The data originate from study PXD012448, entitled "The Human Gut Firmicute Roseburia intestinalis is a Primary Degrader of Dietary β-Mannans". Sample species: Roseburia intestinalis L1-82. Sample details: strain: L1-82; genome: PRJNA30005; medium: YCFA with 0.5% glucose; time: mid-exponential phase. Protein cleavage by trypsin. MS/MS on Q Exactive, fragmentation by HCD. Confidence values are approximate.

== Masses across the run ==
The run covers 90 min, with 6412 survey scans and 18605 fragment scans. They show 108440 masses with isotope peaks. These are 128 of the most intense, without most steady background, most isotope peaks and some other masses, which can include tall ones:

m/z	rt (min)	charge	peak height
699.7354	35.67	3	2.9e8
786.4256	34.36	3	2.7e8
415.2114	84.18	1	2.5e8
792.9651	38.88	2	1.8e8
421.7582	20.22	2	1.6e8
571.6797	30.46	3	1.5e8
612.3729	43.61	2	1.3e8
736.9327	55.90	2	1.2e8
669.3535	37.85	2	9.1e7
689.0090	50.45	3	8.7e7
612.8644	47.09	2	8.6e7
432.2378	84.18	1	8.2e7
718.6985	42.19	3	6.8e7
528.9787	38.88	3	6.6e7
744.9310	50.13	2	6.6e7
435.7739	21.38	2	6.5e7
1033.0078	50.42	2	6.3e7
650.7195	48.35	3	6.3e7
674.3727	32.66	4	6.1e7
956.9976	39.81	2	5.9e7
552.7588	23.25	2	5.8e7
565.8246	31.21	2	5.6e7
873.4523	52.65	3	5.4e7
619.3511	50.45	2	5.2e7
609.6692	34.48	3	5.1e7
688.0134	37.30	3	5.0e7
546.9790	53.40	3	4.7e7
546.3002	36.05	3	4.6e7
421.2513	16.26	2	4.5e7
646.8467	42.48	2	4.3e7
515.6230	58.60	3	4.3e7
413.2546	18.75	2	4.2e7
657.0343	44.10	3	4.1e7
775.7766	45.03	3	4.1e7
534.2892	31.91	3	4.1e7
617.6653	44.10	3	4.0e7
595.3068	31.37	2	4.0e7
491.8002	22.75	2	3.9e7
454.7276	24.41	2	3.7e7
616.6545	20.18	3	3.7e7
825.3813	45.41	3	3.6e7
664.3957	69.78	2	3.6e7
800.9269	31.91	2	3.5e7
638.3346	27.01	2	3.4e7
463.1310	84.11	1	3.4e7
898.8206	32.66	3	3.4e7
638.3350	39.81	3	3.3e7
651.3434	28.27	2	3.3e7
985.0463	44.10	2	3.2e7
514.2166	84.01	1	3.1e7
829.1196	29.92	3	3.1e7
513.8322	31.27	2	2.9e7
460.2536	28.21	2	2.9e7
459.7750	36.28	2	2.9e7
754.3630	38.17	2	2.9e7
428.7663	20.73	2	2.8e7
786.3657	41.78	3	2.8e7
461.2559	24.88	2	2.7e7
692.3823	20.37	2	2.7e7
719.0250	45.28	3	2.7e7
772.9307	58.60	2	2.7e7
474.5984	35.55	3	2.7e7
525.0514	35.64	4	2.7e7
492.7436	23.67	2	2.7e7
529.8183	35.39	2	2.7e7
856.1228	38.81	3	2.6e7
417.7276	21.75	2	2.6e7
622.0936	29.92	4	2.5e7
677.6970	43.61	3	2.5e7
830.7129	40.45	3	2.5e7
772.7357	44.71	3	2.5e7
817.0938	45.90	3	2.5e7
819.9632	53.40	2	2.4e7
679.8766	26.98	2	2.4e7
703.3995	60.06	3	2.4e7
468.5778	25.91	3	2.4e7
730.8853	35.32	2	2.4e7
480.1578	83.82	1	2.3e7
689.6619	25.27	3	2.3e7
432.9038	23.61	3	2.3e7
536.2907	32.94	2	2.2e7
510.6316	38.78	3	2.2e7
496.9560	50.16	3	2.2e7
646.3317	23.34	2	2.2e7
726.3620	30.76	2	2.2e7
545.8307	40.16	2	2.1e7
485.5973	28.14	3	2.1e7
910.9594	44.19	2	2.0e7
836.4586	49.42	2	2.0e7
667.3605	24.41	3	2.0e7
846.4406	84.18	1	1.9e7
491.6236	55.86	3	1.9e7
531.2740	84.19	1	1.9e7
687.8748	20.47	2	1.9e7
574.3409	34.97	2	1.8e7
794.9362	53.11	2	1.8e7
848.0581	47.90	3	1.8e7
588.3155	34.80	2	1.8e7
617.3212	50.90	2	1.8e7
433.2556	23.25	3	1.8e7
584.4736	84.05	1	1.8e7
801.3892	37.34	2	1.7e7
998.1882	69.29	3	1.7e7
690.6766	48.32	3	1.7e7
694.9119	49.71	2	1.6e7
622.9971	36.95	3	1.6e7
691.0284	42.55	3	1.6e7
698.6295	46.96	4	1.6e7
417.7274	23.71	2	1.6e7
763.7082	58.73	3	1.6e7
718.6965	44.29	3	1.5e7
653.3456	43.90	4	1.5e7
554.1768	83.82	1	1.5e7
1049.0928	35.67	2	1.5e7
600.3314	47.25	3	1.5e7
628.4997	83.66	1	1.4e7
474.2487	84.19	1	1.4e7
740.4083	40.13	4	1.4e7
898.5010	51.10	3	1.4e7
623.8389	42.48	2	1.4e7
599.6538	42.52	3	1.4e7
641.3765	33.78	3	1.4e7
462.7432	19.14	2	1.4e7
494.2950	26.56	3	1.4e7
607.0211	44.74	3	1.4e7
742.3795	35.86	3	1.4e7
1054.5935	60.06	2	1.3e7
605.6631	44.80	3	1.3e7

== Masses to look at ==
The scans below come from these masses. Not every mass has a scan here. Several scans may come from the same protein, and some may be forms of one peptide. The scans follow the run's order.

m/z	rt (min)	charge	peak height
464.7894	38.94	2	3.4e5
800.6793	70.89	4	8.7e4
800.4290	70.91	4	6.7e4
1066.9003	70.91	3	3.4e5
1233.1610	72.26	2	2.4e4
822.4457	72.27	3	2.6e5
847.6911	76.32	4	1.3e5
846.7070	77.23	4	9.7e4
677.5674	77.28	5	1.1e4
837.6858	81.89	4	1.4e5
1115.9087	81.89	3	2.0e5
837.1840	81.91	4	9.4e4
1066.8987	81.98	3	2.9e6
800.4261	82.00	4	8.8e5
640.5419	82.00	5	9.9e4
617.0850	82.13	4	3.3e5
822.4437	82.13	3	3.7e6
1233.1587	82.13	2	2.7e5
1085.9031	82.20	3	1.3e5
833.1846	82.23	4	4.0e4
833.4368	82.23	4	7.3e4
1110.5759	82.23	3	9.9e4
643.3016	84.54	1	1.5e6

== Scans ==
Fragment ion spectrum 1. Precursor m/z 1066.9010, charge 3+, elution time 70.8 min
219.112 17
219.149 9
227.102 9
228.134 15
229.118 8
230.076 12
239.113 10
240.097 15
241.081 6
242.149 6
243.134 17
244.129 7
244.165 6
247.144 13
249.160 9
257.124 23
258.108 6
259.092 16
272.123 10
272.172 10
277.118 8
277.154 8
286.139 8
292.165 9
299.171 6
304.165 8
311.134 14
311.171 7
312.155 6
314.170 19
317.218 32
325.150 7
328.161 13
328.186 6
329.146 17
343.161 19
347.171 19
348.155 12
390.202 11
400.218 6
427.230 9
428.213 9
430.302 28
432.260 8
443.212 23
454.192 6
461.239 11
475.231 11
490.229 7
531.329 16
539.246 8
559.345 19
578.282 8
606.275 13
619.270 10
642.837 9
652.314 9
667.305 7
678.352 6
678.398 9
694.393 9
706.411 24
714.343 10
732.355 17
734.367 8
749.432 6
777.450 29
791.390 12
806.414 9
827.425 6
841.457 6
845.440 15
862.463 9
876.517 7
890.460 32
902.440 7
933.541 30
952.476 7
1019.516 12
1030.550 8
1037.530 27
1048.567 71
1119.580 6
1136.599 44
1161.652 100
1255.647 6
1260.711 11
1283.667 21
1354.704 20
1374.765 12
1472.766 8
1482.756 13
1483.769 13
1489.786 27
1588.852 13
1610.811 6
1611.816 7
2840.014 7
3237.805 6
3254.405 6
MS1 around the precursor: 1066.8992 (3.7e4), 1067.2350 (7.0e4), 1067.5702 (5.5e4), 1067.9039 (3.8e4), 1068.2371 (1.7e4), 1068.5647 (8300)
Peaks accounted for:
y11: 1161.652
y10: 1048.567
b10: 1136.599
b8: 890.460
y3: 317.218
y9: 933.541
y7: 777.450
y4: 430.302
b9: 1037.530
y14: 1489.786
y6: 706.411
b4: 443.212
int. QQ: 257.124
b11: 1283.667
b12: 1354.704
int. FAQ: 347.171
y5: 559.345
b3: 314.170
int. QVD: 343.161
int. VDN: 329.146
int. FA: 219.112
int. LE: 243.134
int. EE: 259.092
int. QV: 228.134
int. VF: 247.144
int. AQQ: 328.161
b5: 606.275
b13 M+1: 1483.769
y15: 1588.852
b13: 1482.756
y13: 1374.765
int. AFE: 348.155
int. DN: 230.076
b18++: 1019.516
b7: 791.390
int. FEL: 390.202
y12: 1260.711
int. FAQQ: 475.231
int. AFEL: 461.239
int. DGV: 272.123
int. YK: 292.165
int. VDNV: 428.213
int. VF-CO: 219.149
a8: 862.463
int. AQQV: 427.230
b6: 734.367
int. LD: 229.118
int. LDG: 286.139
int. FE: 277.118
int. KGVF: 432.260
int. GVF: 304.165
y10-H2O: 1030.550
a5: 578.282
y14-NH3: 1472.766
b14 M+1: 1611.816
y8: 876.517
int. EE-H2O: 241.081
b14: 1610.811
b10-NH3: 1119.580
int. VLD: 328.186
Putative peptide: ALEEYKGVFVFAQQVDNVLDGVAFELLGK (prob. 99%)
From: Caffeyl-CoA reductase-Etf complex subunit CarE (etfA, C7G573)

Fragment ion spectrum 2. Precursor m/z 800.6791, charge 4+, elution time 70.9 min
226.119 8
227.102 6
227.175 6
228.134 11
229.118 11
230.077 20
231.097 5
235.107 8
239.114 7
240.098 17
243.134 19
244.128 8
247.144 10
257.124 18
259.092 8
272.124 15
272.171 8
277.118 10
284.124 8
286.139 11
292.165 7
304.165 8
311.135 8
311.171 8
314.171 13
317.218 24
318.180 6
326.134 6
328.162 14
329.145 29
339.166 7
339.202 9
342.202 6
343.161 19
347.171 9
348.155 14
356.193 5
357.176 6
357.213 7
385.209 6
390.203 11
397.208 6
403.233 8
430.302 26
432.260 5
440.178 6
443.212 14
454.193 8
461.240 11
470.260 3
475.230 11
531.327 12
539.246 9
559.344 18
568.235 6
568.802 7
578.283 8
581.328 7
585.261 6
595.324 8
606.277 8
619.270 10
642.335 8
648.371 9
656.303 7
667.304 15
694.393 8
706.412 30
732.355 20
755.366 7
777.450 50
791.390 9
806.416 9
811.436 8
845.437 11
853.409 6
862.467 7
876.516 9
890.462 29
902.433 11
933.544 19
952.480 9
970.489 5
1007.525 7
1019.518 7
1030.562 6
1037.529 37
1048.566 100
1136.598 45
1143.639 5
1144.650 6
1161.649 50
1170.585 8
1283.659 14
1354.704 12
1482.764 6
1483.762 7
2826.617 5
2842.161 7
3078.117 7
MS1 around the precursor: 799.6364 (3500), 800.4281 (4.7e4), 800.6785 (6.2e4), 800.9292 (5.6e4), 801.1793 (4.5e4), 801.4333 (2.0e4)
Peaks accounted for:
y10: 1048.566
y11: 1161.649
y7: 777.450
b10: 1136.598
b9: 1037.529
y6: 706.412
int. VDN: 329.145
b8: 890.462
y4: 430.302
y3: 317.218
int. DN: 230.077
y9: 933.544
int. LE: 243.134
int. QVD: 343.161
y5: 559.344
int. QQ: 257.124
int. DGV: 272.124
int. AFE: 348.155
b11: 1283.659
b4: 443.212
int. AQQ: 328.162
b3: 314.171
b12: 1354.704
int. FAQQ: 475.230
int. LD: 229.118
int. AFEL: 461.240
int. QV: 228.134
int. LDG: 286.139
int. FEL: 390.203
int. FE: 277.118
int. VF: 247.144
int. FAQ: 347.171
y8: 876.516
b7: 791.390
a5: 578.283
b11++: 642.335
int. GVFV: 403.233
b5: 606.277
int. GVF: 304.165
int. EE: 259.092
b18++: 1019.518
int. YK: 292.165
b13 M+1: 1483.762
b10++: 568.802
y11++: 581.328
a8: 862.467
int. VLDG: 385.209
int. LL: 227.175
y10-H2O: 1030.562
int. VFA: 318.180
y11-H2O M+1: 1144.650
b13: 1482.764
int. KGVF: 432.260
int. QQV: 356.193
int. EE-CO: 231.097
y11-H2O: 1143.639
Putative peptide: ALEEYKGVFVFAQQVDNVLDGVAFELLGK at M+1 (prob. 90%)
From: Caffeyl-CoA reductase-Etf complex subunit CarE (etfA, C7G573)

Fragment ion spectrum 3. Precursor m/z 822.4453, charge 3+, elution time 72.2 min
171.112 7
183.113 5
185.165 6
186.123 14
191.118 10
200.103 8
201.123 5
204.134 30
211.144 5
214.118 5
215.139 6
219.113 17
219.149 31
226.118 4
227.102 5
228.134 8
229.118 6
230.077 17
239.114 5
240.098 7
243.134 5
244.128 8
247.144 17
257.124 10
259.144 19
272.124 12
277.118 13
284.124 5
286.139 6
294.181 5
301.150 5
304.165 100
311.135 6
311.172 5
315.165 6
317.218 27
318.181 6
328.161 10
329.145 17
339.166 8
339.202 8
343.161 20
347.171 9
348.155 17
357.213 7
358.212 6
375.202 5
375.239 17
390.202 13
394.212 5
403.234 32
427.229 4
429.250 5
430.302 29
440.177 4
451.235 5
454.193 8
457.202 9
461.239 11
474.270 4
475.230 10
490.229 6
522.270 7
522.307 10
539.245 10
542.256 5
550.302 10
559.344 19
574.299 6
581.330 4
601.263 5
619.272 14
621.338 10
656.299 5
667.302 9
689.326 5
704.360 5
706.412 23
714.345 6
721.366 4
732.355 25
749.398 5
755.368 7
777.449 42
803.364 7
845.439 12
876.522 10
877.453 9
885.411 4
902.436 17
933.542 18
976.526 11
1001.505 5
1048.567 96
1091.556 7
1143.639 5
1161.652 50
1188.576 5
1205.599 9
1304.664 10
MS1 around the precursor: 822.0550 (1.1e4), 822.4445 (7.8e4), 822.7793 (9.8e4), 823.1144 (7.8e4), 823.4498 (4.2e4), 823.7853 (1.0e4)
Against scan 1, the neutral mass is about 733.37 Da lighter. Recurring here: scan 1's y4, y5, y6, y7, y8, y9, y10 and y11. Moved by the same mass: that scan's b9 to 304.165 (b3 here), b10 to 403.234 (b4 here), b11 to 550.302 (b5 here), b12 to 621.338 (b6 here), b13 to 749.398 (b7 here).
Peaks accounted for:
b3: 304.165
y10: 1048.567
y11: 1161.652
y7: 777.449
b4: 403.234
int. VF-CO: 219.149
y2: 204.134
y4: 430.302
y3: 317.218
y6: 706.412
int. QVD: 343.161
y5: 559.344
y9: 933.542
int. AFE: 348.155
int. DN: 230.077
int. FA: 219.113
int. VF: 247.144
a4: 375.239
int. VDN: 329.145
y2-H2O: 186.123
int. FE: 277.118
int. FEL: 390.202
int. DGV: 272.124
b9: 976.526
int. AFEL: 461.239
b12: 1304.664
b6: 621.338
int. AQQ: 328.161
int. FA-CO: 191.118
int. QQ: 257.124
b5: 550.302
y8: 876.522
int. FAQQ: 475.230
a5: 522.307
int. FAQ: 347.171
b8: 877.453
b11: 1205.599
int. QVDN: 457.202
int. QV: 228.134
int. AQ: 200.103
b10: 1091.556
int. VA: 171.112
int. LDG: 286.139
int. EL-CO: 215.139
int. LD: 229.118
int. VFA: 318.181
int. LD-CO: 201.123
y11-H2O: 1143.639
b7: 749.398
int. FVF: 394.212
b11-NH3: 1188.576
int. NV: 214.118
int. GVAF: 375.202
int. EL: 243.134
y11++: 581.330
int. AQQV: 427.229
Putative peptide: GVFVFAQQVDNVLDGVAFELLGK (prob. 99%)
From: Caffeyl-CoA reductase-Etf complex subunit CarE (etfA, C7G573)

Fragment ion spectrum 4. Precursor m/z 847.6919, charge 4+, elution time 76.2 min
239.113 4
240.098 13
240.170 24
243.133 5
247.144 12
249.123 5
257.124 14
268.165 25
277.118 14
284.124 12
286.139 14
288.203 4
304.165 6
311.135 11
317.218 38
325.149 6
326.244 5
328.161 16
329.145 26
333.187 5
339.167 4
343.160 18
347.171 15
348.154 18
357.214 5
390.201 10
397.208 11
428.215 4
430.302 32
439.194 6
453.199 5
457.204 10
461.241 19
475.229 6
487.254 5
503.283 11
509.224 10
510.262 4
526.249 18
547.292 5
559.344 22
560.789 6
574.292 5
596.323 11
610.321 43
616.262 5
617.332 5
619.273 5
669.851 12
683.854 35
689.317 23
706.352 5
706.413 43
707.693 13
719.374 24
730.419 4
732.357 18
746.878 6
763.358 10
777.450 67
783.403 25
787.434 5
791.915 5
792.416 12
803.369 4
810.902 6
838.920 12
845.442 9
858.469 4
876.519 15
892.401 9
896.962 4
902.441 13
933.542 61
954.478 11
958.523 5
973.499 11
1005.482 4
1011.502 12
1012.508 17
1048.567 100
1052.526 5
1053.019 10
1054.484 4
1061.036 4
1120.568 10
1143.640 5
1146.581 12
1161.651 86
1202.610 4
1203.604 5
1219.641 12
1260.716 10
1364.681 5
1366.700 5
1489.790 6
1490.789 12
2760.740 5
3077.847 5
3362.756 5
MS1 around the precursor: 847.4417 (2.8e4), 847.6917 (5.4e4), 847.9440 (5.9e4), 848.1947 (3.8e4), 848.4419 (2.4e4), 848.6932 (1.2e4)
Against scan 1, the neutral mass is about 189.06 Da heavier. The peaks in common include scan 1's y6, y7, y8, y9, y10, y11, y12 and y14.
Peaks accounted for:
y10: 1048.567
y11: 1161.651
y7: 777.450
y9: 933.542
y6: 706.413
y3: 317.218
y4: 430.302
int. VDN: 329.145
b3-CH4SO: 268.165
b6-CH4SO: 689.317
y5: 559.344
int. AFEL: 461.241
int. QVD: 343.160
int. AFE: 348.154
b5-CH4SO: 526.249
int. AQQ: 328.161
int. FAQ: 347.171
y8: 876.519
int. LDG: 286.139
b4-CH4SO: 397.208
int. FELL: 503.283
int. QVDN: 457.204
y12: 1260.716
int. FEL: 390.201
a3: 304.165
int. FAQQ: 475.229
y14: 1489.790
y11-H2O: 1143.640
int. VDNV: 428.215
Putative peptide: M[+15.9949]ALEEYK[+42.0106]GVFVFAQQVDNVLDGVAFELLGK (prob. 75%); alternatively [+42.0106]-M[+15.9949]ALEEYKGVFVFAQQVDNVLDGVAFELLGK (prob. 10%)
From: Caffeyl-CoA reductase-Etf complex subunit CarE (etfA, C7G573)

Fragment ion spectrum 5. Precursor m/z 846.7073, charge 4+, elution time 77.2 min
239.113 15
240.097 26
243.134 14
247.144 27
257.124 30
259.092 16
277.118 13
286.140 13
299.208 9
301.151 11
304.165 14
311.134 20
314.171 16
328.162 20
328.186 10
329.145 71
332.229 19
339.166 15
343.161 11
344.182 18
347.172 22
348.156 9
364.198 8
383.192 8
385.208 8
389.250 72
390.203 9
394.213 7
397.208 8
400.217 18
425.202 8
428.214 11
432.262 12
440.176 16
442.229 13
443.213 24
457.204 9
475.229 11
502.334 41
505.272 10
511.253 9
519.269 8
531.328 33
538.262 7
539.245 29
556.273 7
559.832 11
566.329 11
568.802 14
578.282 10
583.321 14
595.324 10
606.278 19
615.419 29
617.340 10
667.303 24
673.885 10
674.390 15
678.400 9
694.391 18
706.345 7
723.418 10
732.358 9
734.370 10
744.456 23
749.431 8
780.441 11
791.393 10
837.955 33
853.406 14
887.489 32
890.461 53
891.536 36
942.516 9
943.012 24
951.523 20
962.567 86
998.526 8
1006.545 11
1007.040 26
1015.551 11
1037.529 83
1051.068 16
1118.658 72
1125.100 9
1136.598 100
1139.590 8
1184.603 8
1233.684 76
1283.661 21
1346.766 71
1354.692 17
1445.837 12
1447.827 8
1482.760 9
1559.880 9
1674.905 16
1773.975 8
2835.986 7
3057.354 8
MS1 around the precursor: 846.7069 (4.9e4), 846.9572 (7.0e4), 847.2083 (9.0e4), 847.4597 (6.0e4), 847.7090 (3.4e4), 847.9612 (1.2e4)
Against scan 1, this peptide measures about 185.12 Da heavier. Recurring here: scan 1's b6, b7, b8, b9, b10, b11, b12 and b13. Shifted by that mass: that scan's y3 to 502.334 (y5 here), y4 to 615.419 (y6 here), y5 to 744.456 (y7 here), y6 to 891.536 (y8 here), y7 to 962.567 (y9 here).
Peaks accounted for:
b10: 1136.598
y9: 962.567
b9: 1037.529
y12: 1233.684
y11: 1118.658
y4: 389.250
y13: 1346.766
int. VDN: 329.145
b8: 890.461
y5: 502.334
y8: 891.536
y16++: 837.955
y17++: 887.489
int. QQ: 257.124
y6: 615.419
int. VF: 247.144
y19-NH3++: 1007.040
y18-NH3++: 943.012
b4: 443.213
y7: 744.456
int. FAQ: 347.172
b11: 1283.661
y18++: 951.523
int. AQQ: 328.162
b5: 606.278
y3: 332.229
b12: 1354.692
y16: 1674.905
b3: 314.171
int. EE: 259.092
y20++: 1051.068
y13++ M+1: 674.390
b10++: 568.802
int. GVF: 304.165
int. LE: 243.134
int. DNVL: 442.229
int. FE: 277.118
int. LDG: 286.140
int. KGVF: 432.262
y14: 1445.837
y15++: 780.441
int. FAQQ: 475.229
int. VDNV: 428.214
y19-H2O++: 1006.545
y11++: 559.832
int. QVD: 343.161
y19++: 1015.551
y13++: 673.885
b7: 791.393
a5: 578.282
b6: 734.370
y14++: 723.418
int. VLD: 328.186
y12++: 617.340
int. QVDN: 457.204
y15: 1559.880
y18-H2O++: 942.516
b13: 1482.760
int. AFE: 348.156
int. LGK: 299.208
int. FEL: 390.203
y17: 1773.975
int. VLDG: 385.208
b4-H2O: 425.202
b9++: 519.269
int. FVF: 394.213
Putative peptide: ALEEYKGVFVFAQQVDNVLDGVAFELLGKGK (prob. 99%)
From: Caffeyl-CoA reductase-Etf complex subunit CarE (etfA, C7G573)

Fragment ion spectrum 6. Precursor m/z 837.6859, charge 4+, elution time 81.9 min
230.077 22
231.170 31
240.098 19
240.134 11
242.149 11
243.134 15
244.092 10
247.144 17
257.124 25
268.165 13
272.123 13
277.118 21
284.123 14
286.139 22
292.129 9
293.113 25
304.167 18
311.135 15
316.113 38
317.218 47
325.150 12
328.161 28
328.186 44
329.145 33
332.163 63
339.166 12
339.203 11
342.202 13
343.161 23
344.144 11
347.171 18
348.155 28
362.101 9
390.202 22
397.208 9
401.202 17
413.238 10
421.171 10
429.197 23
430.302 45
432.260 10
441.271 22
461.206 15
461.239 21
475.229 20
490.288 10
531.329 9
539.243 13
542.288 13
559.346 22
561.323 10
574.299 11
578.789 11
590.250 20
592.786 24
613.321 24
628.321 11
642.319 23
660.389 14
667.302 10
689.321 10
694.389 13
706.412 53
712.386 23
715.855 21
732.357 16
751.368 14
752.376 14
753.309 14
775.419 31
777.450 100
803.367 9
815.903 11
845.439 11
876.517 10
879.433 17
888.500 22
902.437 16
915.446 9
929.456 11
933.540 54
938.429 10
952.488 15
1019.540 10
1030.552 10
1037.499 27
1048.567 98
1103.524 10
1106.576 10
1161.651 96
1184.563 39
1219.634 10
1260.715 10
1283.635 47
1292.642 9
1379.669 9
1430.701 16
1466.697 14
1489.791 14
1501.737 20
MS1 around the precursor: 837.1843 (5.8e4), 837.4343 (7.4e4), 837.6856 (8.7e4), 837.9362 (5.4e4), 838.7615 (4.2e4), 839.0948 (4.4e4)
Peaks accounted for:
y7: 777.450
y10: 1048.567
y11: 1161.651
b3: 332.163
y9: 933.540
y6: 706.412
y3: 317.218
b11: 1283.635
y4: 430.302
int. VLD: 328.186
b10: 1184.563
int. VDN: 329.145
int. AQQ: 328.161
int. AFE: 348.155
b9: 1037.499
int. EY: 293.113
int. QQ: 257.124
b10++: 592.786
int. QVD: 343.161
b11++: 642.319
y5: 559.346
int. DN: 230.077
int. FEL: 390.202
int. LDG: 286.139
int. FE: 277.118
int. AFEL: 461.239
b12++: 715.855
int. FAQQ: 475.229
b5: 590.250
b13: 1501.737
a3: 304.167
int. FAQ: 347.171
int. VF: 247.144
b15++: 879.433
b12: 1430.701
b4: 461.206
int. LE: 243.134
y14: 1489.791
b6: 753.309
b13++: 751.368
int. DGV: 272.123
b3-CH4SO: 268.165
y10-H2O: 1030.552
int. KGVF: 432.260
b8: 938.429
y8: 876.517
int. ELLG: 413.238
b11-CH4SO: 1219.634
y12: 1260.715
b4-CH4SO: 397.208
Putative peptide: M[+15.9949]ALEEYKGVFVFAQQVDNVLDGVAFELLGK at M+2 (prob. 95%)
From: Caffeyl-CoA reductase-Etf complex subunit CarE (etfA, C7G573)

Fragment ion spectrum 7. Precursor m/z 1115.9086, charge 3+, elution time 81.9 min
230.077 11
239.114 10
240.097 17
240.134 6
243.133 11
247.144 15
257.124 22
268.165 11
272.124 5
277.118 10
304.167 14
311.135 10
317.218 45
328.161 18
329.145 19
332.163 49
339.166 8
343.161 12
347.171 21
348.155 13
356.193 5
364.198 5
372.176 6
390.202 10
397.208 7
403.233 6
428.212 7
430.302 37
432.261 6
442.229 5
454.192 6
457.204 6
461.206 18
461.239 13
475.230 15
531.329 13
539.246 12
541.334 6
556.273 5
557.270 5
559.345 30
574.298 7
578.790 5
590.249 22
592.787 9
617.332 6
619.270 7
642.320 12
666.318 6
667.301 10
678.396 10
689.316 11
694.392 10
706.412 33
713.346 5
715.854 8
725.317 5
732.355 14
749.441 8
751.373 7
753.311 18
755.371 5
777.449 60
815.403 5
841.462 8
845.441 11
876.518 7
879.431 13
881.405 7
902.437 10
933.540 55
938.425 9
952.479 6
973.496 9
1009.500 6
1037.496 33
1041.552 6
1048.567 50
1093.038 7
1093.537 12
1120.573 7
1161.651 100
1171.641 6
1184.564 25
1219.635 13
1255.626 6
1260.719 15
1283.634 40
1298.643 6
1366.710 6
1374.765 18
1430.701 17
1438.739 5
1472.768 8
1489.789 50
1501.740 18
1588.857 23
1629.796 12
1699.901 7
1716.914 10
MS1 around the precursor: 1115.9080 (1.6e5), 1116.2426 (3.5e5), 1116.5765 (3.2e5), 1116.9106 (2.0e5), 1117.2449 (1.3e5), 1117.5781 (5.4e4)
Relative to scan 1, the neutral mass is about 147.02 Da heavier. Shared peaks include scan 1's y8, y9, y10, y11, y12, y13, y14 and y15. Moved by the same mass: scan 1's b4 to 590.249 (b5 here), b5 to 753.311 (b6 here), b6 to 881.405 (b7 here), b7 to 938.425 (b8 here), b8 to 1037.496 (b9 here).
Peaks accounted for:
y11: 1161.651
y7: 777.449
y9: 933.540
y10: 1048.567
y14: 1489.789
b3: 332.163
y3: 317.218
b11: 1283.634
y4: 430.302
b9: 1037.496
y6: 706.412
y5: 559.345
b10: 1184.564
y15: 1588.857
b5: 590.249
int. QQ: 257.124
int. FAQ: 347.171
int. VDN: 329.145
b4: 461.206
b6: 753.311
b13: 1501.740
y13: 1374.765
int. AQQ: 328.161
b12: 1430.701
int. FAQQ: 475.230
int. VF: 247.144
y12: 1260.719
a3: 304.167
int. AFEL: 461.239
b11-CH4SO: 1219.635
int. AFE: 348.155
b15++: 879.431
b14: 1629.796
b11++: 642.320
b19++ M+1: 1093.537
int. QVD: 343.161
b3-CH4SO: 268.165
b6-CH4SO: 689.316
int. LE: 243.133
int. DN: 230.077
int. FE: 277.118
int. FEL: 390.202
y16: 1716.914
b10++: 592.787
b8: 938.425
b9-CH4SO: 973.496
b12++: 715.854
y14-NH3: 1472.768
b19++: 1093.038
b7: 881.405
b13++: 751.373
y8: 876.518
y16-NH3: 1699.901
b4-CH4SO: 397.208
b10-CH4SO: 1120.573
int. VDNV: 428.212
int. KGVF: 432.261
a9: 1009.500
int. LEE: 372.176
int. GVFV: 403.233
int. QVDN: 457.204
y5-H2O: 541.334
b12-CH4SO: 1366.710
int. DGV: 272.124
a6: 725.317
int. QQV: 356.193
b14++: 815.403
int. DNVL: 442.229
Putative peptide: M[+15.9949]ALEEYKGVFVFAQQVDNVLDGVAFELLGK (prob. 99%)
From: Caffeyl-CoA reductase-Etf complex subunit CarE (etfA, C7G573)

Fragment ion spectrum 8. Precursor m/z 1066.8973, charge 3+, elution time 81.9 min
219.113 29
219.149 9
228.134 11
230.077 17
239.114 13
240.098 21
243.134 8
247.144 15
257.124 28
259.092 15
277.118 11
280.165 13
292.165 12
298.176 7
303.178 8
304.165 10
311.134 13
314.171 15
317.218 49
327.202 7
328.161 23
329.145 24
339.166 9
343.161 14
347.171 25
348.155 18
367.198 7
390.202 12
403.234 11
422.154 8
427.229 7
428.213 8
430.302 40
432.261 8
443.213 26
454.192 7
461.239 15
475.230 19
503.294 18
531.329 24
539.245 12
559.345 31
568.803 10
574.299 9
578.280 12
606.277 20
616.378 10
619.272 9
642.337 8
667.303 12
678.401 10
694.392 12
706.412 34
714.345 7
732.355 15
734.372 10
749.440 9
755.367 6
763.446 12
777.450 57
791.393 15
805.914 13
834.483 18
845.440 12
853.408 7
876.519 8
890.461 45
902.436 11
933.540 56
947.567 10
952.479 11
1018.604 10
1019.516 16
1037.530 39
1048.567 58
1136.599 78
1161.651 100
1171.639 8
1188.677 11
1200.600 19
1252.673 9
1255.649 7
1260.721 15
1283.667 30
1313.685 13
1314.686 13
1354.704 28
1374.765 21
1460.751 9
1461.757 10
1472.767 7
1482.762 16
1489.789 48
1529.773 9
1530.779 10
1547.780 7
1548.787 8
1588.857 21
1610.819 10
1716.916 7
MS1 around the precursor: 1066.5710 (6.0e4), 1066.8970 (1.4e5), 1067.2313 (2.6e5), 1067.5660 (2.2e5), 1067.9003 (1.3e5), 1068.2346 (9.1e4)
The same precursor as scan 1, but 11 min later. The peaks in common include scan 1's y8, y9, y10, y11, y12, y13, y14 and y15.
Peaks accounted for:
y11: 1161.651
b10: 1136.599
y10: 1048.567
y7: 777.450
y9: 933.540
y3: 317.218
y14: 1489.789
b8: 890.461
y4: 430.302
b9: 1037.530
y6: 706.412
y5: 559.345
b11: 1283.667
int. FA: 219.113
b12: 1354.704
int. QQ: 257.124
b4: 443.213
int. FAQ: 347.171
int. VDN: 329.145
int. AQQ: 328.161
y13: 1374.765
y15: 1588.857
b5: 606.277
int. FAQQ: 475.230
int. AFE: 348.155
int. DN: 230.077
b13: 1482.762
b18++: 1019.516
y12: 1260.721
b3: 314.171
int. VF: 247.144
int. EE: 259.092
int. AFEL: 461.239
b7: 791.393
int. QVD: 343.161
b14++: 805.914
int. FEL: 390.202
int. YK: 292.165
a5: 578.280
int. FE: 277.118
int. QV: 228.134
int. GVFV: 403.234
b10++: 568.803
b14: 1610.819
int. GVF: 304.165
b6: 734.372
int. VF-CO: 219.149
int. KGVF: 432.261
y8: 876.519
int. LE: 243.134
int. VDNV: 428.213
b11++: 642.337
int. EEY: 422.154
int. NVL: 327.202
int. AQQV: 427.229
y14-NH3: 1472.767
y16: 1716.916
Putative peptide: ALEEYKGVFVFAQQVDNVLDGVAFELLGK (prob. 99%)
From: Caffeyl-CoA reductase-Etf complex subunit CarE (etfA, C7G573)

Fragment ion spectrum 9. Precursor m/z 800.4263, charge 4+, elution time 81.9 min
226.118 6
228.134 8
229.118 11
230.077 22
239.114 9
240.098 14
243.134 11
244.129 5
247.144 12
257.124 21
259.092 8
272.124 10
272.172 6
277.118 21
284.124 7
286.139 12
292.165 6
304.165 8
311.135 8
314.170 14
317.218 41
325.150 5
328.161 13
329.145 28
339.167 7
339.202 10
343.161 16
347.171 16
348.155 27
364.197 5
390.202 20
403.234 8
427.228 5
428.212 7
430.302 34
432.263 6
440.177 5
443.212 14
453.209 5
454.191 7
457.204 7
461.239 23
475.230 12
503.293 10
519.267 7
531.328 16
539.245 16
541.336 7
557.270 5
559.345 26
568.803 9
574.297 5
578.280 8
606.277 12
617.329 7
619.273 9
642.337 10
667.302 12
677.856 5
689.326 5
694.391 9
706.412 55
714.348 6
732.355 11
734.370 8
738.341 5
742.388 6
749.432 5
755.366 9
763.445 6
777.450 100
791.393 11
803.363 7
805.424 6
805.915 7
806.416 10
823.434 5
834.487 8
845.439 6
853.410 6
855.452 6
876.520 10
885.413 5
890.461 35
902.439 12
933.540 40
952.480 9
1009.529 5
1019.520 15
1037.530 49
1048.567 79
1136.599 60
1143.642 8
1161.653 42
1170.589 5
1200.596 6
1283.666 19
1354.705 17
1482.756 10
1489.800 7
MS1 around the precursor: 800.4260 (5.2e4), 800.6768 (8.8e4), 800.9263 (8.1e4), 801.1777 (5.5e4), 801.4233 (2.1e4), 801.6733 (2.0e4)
Same neutral mass as scan 1, in a different charge state, but 11 min later. The peaks in common include scan 1's y5, y6, y7, y8, y9, y10, y11 and y14.
Peaks accounted for:
y7: 777.450
y10: 1048.567
b10: 1136.599
y6: 706.412
b9: 1037.530
y11: 1161.653
y3: 317.218
y9: 933.540
b8: 890.461
y4: 430.302
int. VDN: 329.145
int. AFE: 348.155
y5: 559.345
int. AFEL: 461.239
int. DN: 230.077
int. QQ: 257.124
int. FE: 277.118
int. FEL: 390.202
b11: 1283.666
b12: 1354.705
int. FAQ: 347.171
int. QVD: 343.161
b18++: 1019.520
b3: 314.170
b4: 443.212
int. AQQ: 328.161
int. FAQQ: 475.230
b5: 606.277
int. LDG: 286.139
int. VF: 247.144
b7: 791.393
int. LD: 229.118
int. LE: 243.134
b11++: 642.337
int. DGV: 272.124
y8: 876.520
b13: 1482.756
b14++ M+1: 806.416
b10++: 568.803
int. QV: 228.134
a5: 578.280
b6: 734.370
int. GVF: 304.165
int. GVFV: 403.234
y11-H2O: 1143.642
int. EE: 259.092
b14++: 805.915
y5-H2O: 541.336
int. VDNV: 428.212
y14: 1489.800
int. QVDN: 457.204
b9++: 519.267
int. KGVF: 432.263
b15++: 855.452
int. YK: 292.165
b12++: 677.856
a9: 1009.529
int. AQQV: 427.228
Putative peptide: ALEEYKGVFVFAQQVDNVLDGVAFELLGK (prob. 99%)
From: Caffeyl-CoA reductase-Etf complex subunit CarE (etfA, C7G573)

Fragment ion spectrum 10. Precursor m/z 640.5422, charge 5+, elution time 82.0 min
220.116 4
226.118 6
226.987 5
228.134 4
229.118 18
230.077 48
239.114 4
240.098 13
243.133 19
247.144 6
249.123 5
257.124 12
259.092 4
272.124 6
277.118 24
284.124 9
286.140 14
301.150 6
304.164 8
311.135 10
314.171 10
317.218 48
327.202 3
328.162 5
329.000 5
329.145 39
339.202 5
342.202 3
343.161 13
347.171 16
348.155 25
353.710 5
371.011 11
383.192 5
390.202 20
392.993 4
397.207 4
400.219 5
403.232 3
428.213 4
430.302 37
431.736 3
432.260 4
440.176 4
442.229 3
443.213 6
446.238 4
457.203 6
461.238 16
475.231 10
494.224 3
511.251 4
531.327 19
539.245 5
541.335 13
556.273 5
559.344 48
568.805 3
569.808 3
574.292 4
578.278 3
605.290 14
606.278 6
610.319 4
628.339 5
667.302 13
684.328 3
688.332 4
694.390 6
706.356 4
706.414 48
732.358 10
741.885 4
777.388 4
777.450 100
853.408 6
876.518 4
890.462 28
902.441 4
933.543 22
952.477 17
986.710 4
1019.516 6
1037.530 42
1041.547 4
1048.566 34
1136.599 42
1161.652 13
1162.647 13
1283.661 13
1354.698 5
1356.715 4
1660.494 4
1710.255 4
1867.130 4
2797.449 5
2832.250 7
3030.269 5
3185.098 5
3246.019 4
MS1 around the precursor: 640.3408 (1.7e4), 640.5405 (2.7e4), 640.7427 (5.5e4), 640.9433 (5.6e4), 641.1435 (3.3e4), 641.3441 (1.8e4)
Same neutral mass as scan 9, in a different charge state and at about the same time. Recurring here: that scan's y4, y5, y6, y7, y8, y9, y10 and y11.
Peaks accounted for:
y7: 777.450
y6: 706.414
y5: 559.344
int. DN: 230.077
y3: 317.218
b10: 1136.599
b9: 1037.530
int. VDN: 329.145
y4: 430.302
y10: 1048.566
b8: 890.462
int. AFE: 348.155
int. FE: 277.118
y9: 933.543
int. FEL: 390.202
int. LE: 243.133
int. LD: 229.118
int. FAQ: 347.171
int. AFEL: 461.238
int. LDG: 286.140
y11 M+1: 1162.647
y5-H2O: 541.335
y11: 1161.652
int. QVD: 343.161
b11: 1283.661
int. QQ: 257.124
int. FAQQ: 475.231
b3: 314.171
int. GVF: 304.164
int. VF: 247.144
b5: 606.278
int. QVDN: 457.203
int. DGV: 272.124
b18++: 1019.516
b4: 443.213
b12: 1354.698
int. FE-CO: 249.123
y6++: 353.710
int. AQQ: 328.162
b13++: 741.885
int. KGVF: 432.260
int. QV: 228.134
y8: 876.518
int. EE: 259.092
int. VDNV: 428.213
int. VFAQ: 446.238
int. NVL: 327.202
int. DNVL: 442.229
int. GVFV: 403.232
a5: 578.278
b10++: 568.805
Putative peptide: ALEEYKGVFVFAQQVDNVLDGVAFELLGK (prob. 99%)
From: Caffeyl-CoA reductase-Etf complex subunit CarE (etfA, C7G573)

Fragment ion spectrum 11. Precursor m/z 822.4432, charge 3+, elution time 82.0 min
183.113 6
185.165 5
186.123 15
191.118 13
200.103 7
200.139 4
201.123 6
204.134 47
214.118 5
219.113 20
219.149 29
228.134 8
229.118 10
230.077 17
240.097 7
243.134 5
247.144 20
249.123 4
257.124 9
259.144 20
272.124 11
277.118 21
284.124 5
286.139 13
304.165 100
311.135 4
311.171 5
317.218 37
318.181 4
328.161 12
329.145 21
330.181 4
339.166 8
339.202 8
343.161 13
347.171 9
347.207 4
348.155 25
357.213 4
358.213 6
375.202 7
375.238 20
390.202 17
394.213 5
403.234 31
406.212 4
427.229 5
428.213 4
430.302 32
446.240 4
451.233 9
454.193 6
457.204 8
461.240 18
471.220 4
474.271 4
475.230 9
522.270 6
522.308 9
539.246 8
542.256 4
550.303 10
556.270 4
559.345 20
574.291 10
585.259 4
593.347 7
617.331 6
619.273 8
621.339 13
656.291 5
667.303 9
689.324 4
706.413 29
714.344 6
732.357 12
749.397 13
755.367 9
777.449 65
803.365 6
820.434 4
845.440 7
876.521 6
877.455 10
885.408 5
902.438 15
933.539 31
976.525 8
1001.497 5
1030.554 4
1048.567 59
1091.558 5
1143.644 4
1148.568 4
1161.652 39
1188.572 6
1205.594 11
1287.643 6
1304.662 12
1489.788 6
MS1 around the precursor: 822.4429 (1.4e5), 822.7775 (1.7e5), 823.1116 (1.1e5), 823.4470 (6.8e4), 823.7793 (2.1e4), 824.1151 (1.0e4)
Same precursor as scan 3, but 10 min later. The peaks in common include scan 3's y4, y5, y6, y7, y8, y9, y10 and y11.
Peaks accounted for:
b3: 304.165
y7: 777.449
y10: 1048.567
y2: 204.134
y11: 1161.652
y3: 317.218
y4: 430.302
y9: 933.539
b4: 403.234
int. VF-CO: 219.149
y6: 706.413
int. AFE: 348.155
int. FE: 277.118
int. VDN: 329.145
int. VF: 247.144
int. FA: 219.113
y5: 559.345
a4: 375.238
int. AFEL: 461.240
int. FEL: 390.202
int. DN: 230.077
y2-H2O: 186.123
b7: 749.397
b6: 621.339
int. LDG: 286.139
int. FA-CO: 191.118
int. QVD: 343.161
b12: 1304.662
int. AQQ: 328.161
int. DGV: 272.124
b11: 1205.594
int. LD: 229.118
b8: 877.455
b5: 550.303
int. FAQQ: 475.230
int. FAQ: 347.171
a5: 522.308
int. QQ: 257.124
b9: 976.525
int. QV: 228.134
int. QVDN: 457.204
int. GVAF: 375.202
int. AQ: 200.103
a6: 593.347
y8: 876.521
int. LD-CO: 201.123
b11-NH3: 1188.572
y14: 1489.788
b12-NH3: 1287.643
int. FVF: 394.213
int. NV: 214.118
b10: 1091.558
int. EL: 243.134
int. AQQV: 427.229
int. VFAQ: 446.240
int. QQVD: 471.220
y11-H2O: 1143.644
int. VDNV: 428.213
y10-H2O: 1030.554
int. FE-CO: 249.123
int. VFA: 318.181
int. QV-CO: 200.139
Putative peptide: GVFVFAQQVDNVLDGVAFELLGK (prob. 99%)
From: Caffeyl-CoA reductase-Etf complex subunit CarE (etfA, C7G573)

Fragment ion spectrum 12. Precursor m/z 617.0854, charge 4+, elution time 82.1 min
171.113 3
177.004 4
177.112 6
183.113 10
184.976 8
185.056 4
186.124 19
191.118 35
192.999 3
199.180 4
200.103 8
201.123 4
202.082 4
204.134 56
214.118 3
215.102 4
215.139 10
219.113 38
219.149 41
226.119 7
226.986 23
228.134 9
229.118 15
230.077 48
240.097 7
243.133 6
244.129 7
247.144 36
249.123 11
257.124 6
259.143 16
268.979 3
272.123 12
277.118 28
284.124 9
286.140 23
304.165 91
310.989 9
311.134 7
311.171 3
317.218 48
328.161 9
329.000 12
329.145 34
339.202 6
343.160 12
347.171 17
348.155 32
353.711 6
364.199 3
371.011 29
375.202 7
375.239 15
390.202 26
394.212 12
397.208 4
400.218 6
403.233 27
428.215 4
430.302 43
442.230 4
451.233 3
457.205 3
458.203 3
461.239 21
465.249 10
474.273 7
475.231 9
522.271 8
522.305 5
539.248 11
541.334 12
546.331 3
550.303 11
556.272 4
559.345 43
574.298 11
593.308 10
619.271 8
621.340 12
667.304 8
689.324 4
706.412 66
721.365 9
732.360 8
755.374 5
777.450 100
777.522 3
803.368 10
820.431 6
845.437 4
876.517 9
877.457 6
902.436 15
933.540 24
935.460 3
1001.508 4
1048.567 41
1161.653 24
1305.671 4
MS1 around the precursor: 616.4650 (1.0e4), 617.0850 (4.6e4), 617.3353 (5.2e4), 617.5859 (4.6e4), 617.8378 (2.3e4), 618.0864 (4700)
The same neutral mass as scan 3, in a different charge state, but 10 min later. Shared peaks include scan 3's y4, y5, y6, y7, y8, y9, y10 and y11.
Peaks accounted for:
y7: 777.450
b3: 304.165
y6: 706.412
y2: 204.134
y3: 317.218
int. DN: 230.077
y4: 430.302
y5: 559.345
y10: 1048.567
int. VF-CO: 219.149
int. FA: 219.113
int. VF: 247.144
int. FA-CO: 191.118
int. VDN: 329.145
int. AFE: 348.155
int. FE: 277.118
b4: 403.233
int. FEL: 390.202
y11: 1161.653
y9: 933.540
int. LDG: 286.140
int. AFEL: 461.239
y2-H2O: 186.124
int. FAQ: 347.171
int. LD: 229.118
a4: 375.239
int. FVF: 394.212
y5-H2O: 541.334
b6: 621.340
int. QVD: 343.160
int. DGV: 272.123
b5: 550.303
int. FE-CO: 249.123
int. EL-CO: 215.139
int. FVFA: 465.249
int. QV: 228.134
int. FAQQ: 475.231
int. AQQ: 328.161
y8: 876.517
int. AQ: 200.103
int. GVAF: 375.202
b8: 877.457
int. EL: 243.133
y6++: 353.711
int. QQ: 257.124
a5: 522.305
int. DN-CO: 202.082
int. VDNV: 428.215
int. DNVL: 442.230
int. VD: 215.102
int. LD-CO: 201.123
int. NV: 214.118
int. QVDN: 457.205
int. VA: 171.113
Putative peptide: GVFVFAQQVDNVLDGVAFELLGK (prob. 99%)
From: Caffeyl-CoA reductase-Etf complex subunit CarE (etfA, C7G573)

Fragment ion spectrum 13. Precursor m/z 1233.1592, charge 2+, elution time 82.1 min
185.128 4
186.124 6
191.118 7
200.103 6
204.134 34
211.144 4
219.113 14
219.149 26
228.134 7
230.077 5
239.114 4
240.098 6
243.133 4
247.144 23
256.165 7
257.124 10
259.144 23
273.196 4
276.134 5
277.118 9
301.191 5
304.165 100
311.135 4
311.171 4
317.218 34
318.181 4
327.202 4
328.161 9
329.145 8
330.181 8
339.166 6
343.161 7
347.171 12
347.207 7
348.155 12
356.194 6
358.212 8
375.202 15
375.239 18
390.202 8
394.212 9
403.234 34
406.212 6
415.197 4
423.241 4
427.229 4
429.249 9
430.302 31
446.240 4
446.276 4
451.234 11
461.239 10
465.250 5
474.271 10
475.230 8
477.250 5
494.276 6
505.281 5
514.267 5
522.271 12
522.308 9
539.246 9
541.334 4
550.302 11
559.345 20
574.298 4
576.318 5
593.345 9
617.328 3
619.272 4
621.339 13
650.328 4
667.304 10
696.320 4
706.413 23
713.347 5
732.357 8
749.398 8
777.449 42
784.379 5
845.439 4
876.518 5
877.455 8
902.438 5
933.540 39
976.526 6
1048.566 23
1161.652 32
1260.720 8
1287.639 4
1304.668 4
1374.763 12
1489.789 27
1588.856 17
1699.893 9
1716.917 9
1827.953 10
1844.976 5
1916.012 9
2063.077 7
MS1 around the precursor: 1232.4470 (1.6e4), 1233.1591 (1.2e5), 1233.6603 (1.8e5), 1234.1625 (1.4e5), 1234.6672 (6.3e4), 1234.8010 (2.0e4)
Same neutral mass as scan 11, at another charge and at about the same time. The peaks in common include scan 11's y5, y6, y7, y8, y9, y10, y11 and y14.
Peaks accounted for:
b3: 304.165
y7: 777.449
y9: 933.540
b4: 403.234
y3: 317.218
y2: 204.134
y11: 1161.652
y4: 430.302
y14: 1489.789
int. VF-CO: 219.149
int. VF: 247.144
y6: 706.413
y10: 1048.566
y5: 559.345
a4: 375.239
y15: 1588.856
int. GVAF: 375.202
int. FA: 219.113
b6: 621.339
int. AFE: 348.155
y13: 1374.763
int. FAQ: 347.171
b5: 550.302
int. QQ: 257.124
int. AFEL: 461.239
y17-NH3: 1827.953
y16-NH3: 1699.893
int. FVF: 394.212
a6: 593.345
y16: 1716.917
y18: 1916.012
int. FE: 277.118
a5: 522.308
int. AQQ: 328.161
int. FAQQ: 475.230
b8: 877.455
int. FEL: 390.202
y12: 1260.720
int. VDN: 329.145
b7: 749.398
int. FA-CO: 191.118
y19: 2063.077
int. QVD: 343.161
int. QV: 228.134
y2-H2O: 186.124
b9: 976.526
int. QQV: 356.194
int. AQ: 200.103
int. FVFA: 465.250
y8: 876.518
int. DN: 230.077
y17: 1844.976
b12: 1304.668
y5-H2O: 541.334
int. VFAQ: 446.240
int. NVL: 327.202
int. VFA: 318.181
int. EL: 243.133
b12-NH3: 1287.639
int. AQQV: 427.229
Putative peptide: GVFVFAQQVDNVLDGVAFELLGK (prob. 99%)
From: Caffeyl-CoA reductase-Etf complex subunit CarE (etfA, C7G573)

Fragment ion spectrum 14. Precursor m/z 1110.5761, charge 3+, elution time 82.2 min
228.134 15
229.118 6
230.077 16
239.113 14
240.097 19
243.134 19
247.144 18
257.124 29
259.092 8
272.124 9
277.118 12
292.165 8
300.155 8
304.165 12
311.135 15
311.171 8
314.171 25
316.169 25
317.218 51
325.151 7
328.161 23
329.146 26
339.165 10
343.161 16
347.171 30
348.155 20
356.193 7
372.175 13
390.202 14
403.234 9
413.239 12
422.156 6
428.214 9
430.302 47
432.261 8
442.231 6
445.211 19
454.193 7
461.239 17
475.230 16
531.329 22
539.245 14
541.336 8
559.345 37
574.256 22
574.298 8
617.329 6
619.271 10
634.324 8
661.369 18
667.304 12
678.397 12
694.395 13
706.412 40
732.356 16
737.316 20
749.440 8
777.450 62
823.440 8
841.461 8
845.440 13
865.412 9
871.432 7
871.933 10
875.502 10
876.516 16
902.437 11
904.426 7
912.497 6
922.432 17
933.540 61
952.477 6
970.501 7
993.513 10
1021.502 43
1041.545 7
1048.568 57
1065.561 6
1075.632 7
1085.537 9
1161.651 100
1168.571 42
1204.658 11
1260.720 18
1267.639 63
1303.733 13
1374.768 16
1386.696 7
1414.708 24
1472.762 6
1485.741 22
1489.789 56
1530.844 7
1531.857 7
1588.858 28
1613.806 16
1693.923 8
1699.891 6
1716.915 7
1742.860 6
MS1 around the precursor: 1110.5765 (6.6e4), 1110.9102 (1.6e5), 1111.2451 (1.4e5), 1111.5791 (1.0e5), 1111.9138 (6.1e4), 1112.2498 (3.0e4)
Compared with scan 7, the neutral mass is about 16.00 Da lighter. Shared peaks include scan 7's y9, y10, y11, y12, y13, y14, y15 and y16. Moved by the same mass: scan 7's b3 to 316.169, b4 to 445.211, b5 to 574.256, b6 to 737.316, b7 to 865.412.
Peaks accounted for:
y11: 1161.651
b11: 1267.639
y7: 777.450
y9: 933.540
y10: 1048.568
y14: 1489.789
y3: 317.218
y4: 430.302
b9: 1021.502
b10: 1168.571
y6: 706.412
y5: 559.345
int. FAQ: 347.171
int. QQ: 257.124
y15: 1588.858
int. VDN: 329.146
int. ALE: 314.171
b3: 316.169
b12: 1414.708
int. AQQ: 328.161
b5: 574.256
b13: 1485.741
b6: 737.316
int. AFE: 348.155
int. LE: 243.134
b4: 445.211
int. VF: 247.144
y12: 1260.720
int. AFEL: 461.239
b8: 922.432
b14: 1613.806
y13: 1374.768
int. FAQQ: 475.230
int. QVD: 343.161
int. DN: 230.077
y8: 876.516
int. QV: 228.134
int. FEL: 390.202
int. LEE: 372.175
int. FE: 277.118
int. GVF: 304.165
int. ELLG: 413.239
a9: 993.513
b15++ M+1: 871.933
int. GVFV: 403.234
b7: 865.412
int. VDNV: 428.214
int. DGV: 272.124
int. EE: 259.092
int. KGVF: 432.261
b11++: 634.324
y5-H2O: 541.336
int. YK: 292.165
b15++: 871.432
b8-H2O: 904.426
int. QQV: 356.193
y16: 1716.915
int. DNVL: 442.231
y14-NH3: 1472.762
y16-NH3: 1699.891
int. LD: 229.118
int. EEY: 422.156
Putative peptide: MALEEYKGVFVFAQQVDNVLDGVAFELLGK (prob. 99%)
From: Caffeyl-CoA reductase-Etf complex subunit CarE (etfA, C7G573)

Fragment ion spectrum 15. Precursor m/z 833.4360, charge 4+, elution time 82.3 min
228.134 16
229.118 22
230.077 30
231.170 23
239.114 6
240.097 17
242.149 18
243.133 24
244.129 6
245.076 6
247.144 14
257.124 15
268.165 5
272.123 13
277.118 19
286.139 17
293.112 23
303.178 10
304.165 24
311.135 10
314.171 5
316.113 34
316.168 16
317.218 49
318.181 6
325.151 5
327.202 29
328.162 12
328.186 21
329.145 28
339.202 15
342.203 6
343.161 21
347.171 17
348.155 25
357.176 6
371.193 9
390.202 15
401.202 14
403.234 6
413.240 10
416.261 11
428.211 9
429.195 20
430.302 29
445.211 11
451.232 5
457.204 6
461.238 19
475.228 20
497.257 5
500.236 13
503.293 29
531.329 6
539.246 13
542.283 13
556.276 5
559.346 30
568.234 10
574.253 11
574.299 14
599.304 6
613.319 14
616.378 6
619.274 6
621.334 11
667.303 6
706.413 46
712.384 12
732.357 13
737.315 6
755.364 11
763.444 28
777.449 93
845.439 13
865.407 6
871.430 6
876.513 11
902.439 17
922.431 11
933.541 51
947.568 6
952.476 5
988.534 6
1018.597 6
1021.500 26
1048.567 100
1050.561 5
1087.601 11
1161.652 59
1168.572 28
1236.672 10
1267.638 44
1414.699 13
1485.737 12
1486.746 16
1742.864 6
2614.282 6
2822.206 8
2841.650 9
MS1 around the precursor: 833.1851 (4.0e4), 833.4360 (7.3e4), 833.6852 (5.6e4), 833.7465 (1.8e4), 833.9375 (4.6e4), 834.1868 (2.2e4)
Peaks accounted for:
y10: 1048.567
y7: 777.449
y11: 1161.652
y9: 933.541
y3: 317.218
y6: 706.413
b11: 1267.638
y5: 559.346
int. NVL: 327.202
y4: 430.302
b10: 1168.572
int. VDN: 329.145
b9: 1021.500
int. AFE: 348.155
int. GVF: 304.165
int. VLD: 328.186
int. QVD: 343.161
int. FAQQ: 475.228
int. AFEL: 461.238
int. FAQ: 347.171
int. LDG: 286.139
b3: 316.168
int. GVA: 228.134
b13 M+1: 1486.746
int. FEL: 390.202
int. DGV: 272.123
b12: 1414.699
int. AQQ: 328.162
b13: 1485.737
b5: 574.253
b4: 445.211
y8: 876.513
b8: 922.431
int. ELLG: 413.240
int. VDNV: 428.211
int. VFA: 318.181
b7: 865.407
b6: 737.315
b15++: 871.430
int. GVFV: 403.234
int. QVDN: 457.204
int. ALE: 314.171
Putative peptide: MALEEYKGVFVFAQQVDNVLDGVAFELLGK at M+1 (prob. 90%); alternatively MALEEYKGVFVFAQQVDN[+0.9840]VLDGVAFELLGK (prob. 5%)
From: Caffeyl-CoA reductase-Etf complex subunit CarE (etfA, C7G573)

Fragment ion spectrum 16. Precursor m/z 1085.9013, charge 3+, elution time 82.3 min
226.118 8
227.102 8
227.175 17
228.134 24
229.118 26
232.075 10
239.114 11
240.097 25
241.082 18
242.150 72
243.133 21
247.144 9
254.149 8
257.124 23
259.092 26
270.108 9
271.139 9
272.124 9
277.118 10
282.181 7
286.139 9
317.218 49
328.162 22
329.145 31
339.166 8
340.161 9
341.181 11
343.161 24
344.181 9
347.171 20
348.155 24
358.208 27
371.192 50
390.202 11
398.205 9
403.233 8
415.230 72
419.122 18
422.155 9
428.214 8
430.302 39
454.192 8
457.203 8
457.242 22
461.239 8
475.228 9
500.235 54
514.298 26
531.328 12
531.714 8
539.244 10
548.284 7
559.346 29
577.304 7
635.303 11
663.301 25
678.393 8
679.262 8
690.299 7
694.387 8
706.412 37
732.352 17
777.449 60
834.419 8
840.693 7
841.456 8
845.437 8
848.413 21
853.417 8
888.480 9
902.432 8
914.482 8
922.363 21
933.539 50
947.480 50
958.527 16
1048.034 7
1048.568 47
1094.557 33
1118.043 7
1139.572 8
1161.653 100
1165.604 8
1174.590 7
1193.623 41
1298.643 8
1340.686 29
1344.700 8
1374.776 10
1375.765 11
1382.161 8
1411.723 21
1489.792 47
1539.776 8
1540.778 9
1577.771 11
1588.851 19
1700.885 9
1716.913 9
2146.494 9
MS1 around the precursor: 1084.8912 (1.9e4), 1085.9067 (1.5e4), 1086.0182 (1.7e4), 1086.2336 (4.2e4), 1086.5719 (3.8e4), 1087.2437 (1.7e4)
Compared with scan 1, this peptide measures about 57.00 Da heavier. The peaks in common include that scan's y6, y7, y9, y10, y11, y13, y14 and y15. Shifted by that mass: scan 1's b8 to 947.480, b10 to 1193.623, b11 to 1340.686, b12 to 1411.723, b13 to 1539.776.
Peaks accounted for:
y11: 1161.653
b2: 242.150
y7: 777.449
b4: 500.235
b3: 371.192
y9: 933.539
b8: 947.480
y3: 317.218
y14: 1489.792
y10: 1048.568
b10: 1193.623
y4: 430.302
y6: 706.412
b9: 1094.557
int. VDN: 329.145
y5: 559.346
b11: 1340.686
int. LD: 229.118
int. EE: 259.092
b5: 663.301
int. QV: 228.134
int. QVD: 343.161
int. AFE: 348.155
int. QQ: 257.124
int. AQQ: 328.162
b7: 848.413
int. LE: 243.133
b12: 1411.723
int. FAQ: 347.171
y15: 1588.851
int. EE-H2O: 241.082
int. LL: 227.175
int. FEL: 390.202
a5: 635.303
y13: 1374.776
int. FE: 277.118
int. VF: 247.144
int. DGV: 272.124
b13 M+1: 1540.778
y16: 1716.913
int. EEY: 422.155
int. FAQQ: 475.228
int. LDG: 286.139
int. AFEL: 461.239
int. VDNV: 428.214
b13: 1539.776
b14++: 834.419
int. QVDN: 457.203
int. GVFV: 403.233
y17-NH3++: 914.482
b18++: 1048.034
Putative peptide: [+57.0215]-ALEEYKGVFVFAQQVDNVLDGVAFELLGK (prob. 70%)
From: Caffeyl-CoA reductase-Etf complex subunit CarE (etfA, C7G573), if the peptide is right

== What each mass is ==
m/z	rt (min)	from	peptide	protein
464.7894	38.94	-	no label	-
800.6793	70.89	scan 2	ALEEYKGVFVFAQQVDNVLDGVAFELLGK at M+1	etfA
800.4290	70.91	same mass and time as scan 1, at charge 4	ALEEYKGVFVFAQQVDNVLDGVAFELLGK	etfA
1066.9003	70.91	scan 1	ALEEYKGVFVFAQQVDNVLDGVAFELLGK	etfA
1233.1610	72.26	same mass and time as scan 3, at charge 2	GVFVFAQQVDNVLDGVAFELLGK	etfA
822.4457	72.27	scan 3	GVFVFAQQVDNVLDGVAFELLGK	etfA
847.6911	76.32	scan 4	M[+15.9949]ALEEYK[+42.0106]GVFVFAQQVDNVLDGVAFELLGK (site uncertain)	etfA
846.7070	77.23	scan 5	ALEEYKGVFVFAQQVDNVLDGVAFELLGKGK	etfA
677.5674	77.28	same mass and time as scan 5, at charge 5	ALEEYKGVFVFAQQVDNVLDGVAFELLGKGK	etfA
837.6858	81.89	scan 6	M[+15.9949]ALEEYKGVFVFAQQVDNVLDGVAFELLGK at M+2	etfA
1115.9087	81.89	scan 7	M[+15.9949]ALEEYKGVFVFAQQVDNVLDGVAFELLGK	etfA
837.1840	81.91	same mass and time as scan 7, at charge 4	M[+15.9949]ALEEYKGVFVFAQQVDNVLDGVAFELLGK	etfA
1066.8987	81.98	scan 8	ALEEYKGVFVFAQQVDNVLDGVAFELLGK	etfA
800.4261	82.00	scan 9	ALEEYKGVFVFAQQVDNVLDGVAFELLGK	etfA
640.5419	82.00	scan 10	ALEEYKGVFVFAQQVDNVLDGVAFELLGK	etfA
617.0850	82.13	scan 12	GVFVFAQQVDNVLDGVAFELLGK	etfA
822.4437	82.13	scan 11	GVFVFAQQVDNVLDGVAFELLGK	etfA
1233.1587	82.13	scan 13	GVFVFAQQVDNVLDGVAFELLGK	etfA
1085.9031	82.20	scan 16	[+57.0215]-ALEEYKGVFVFAQQVDNVLDGVAFELLGK (uncertain)	etfA, if the peptide is right
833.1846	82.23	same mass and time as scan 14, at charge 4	MALEEYKGVFVFAQQVDNVLDGVAFELLGK	etfA
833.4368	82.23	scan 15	MALEEYKGVFVFAQQVDNVLDGVAFELLGK at M+1	etfA
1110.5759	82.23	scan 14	MALEEYKGVFVFAQQVDNVLDGVAFELLGK	etfA
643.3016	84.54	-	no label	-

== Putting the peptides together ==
- Scans 1, 2, 3, 4, 5, 6, 7, 8, 9, 10, 11, 12, 13, 14 and 15: 4 peptides of Caffeyl-CoA reductase-Etf complex subunit CarE (etfA, C7G573). These scans cover residues 1-32 of its 348 residues. Scan 16 may belong here too.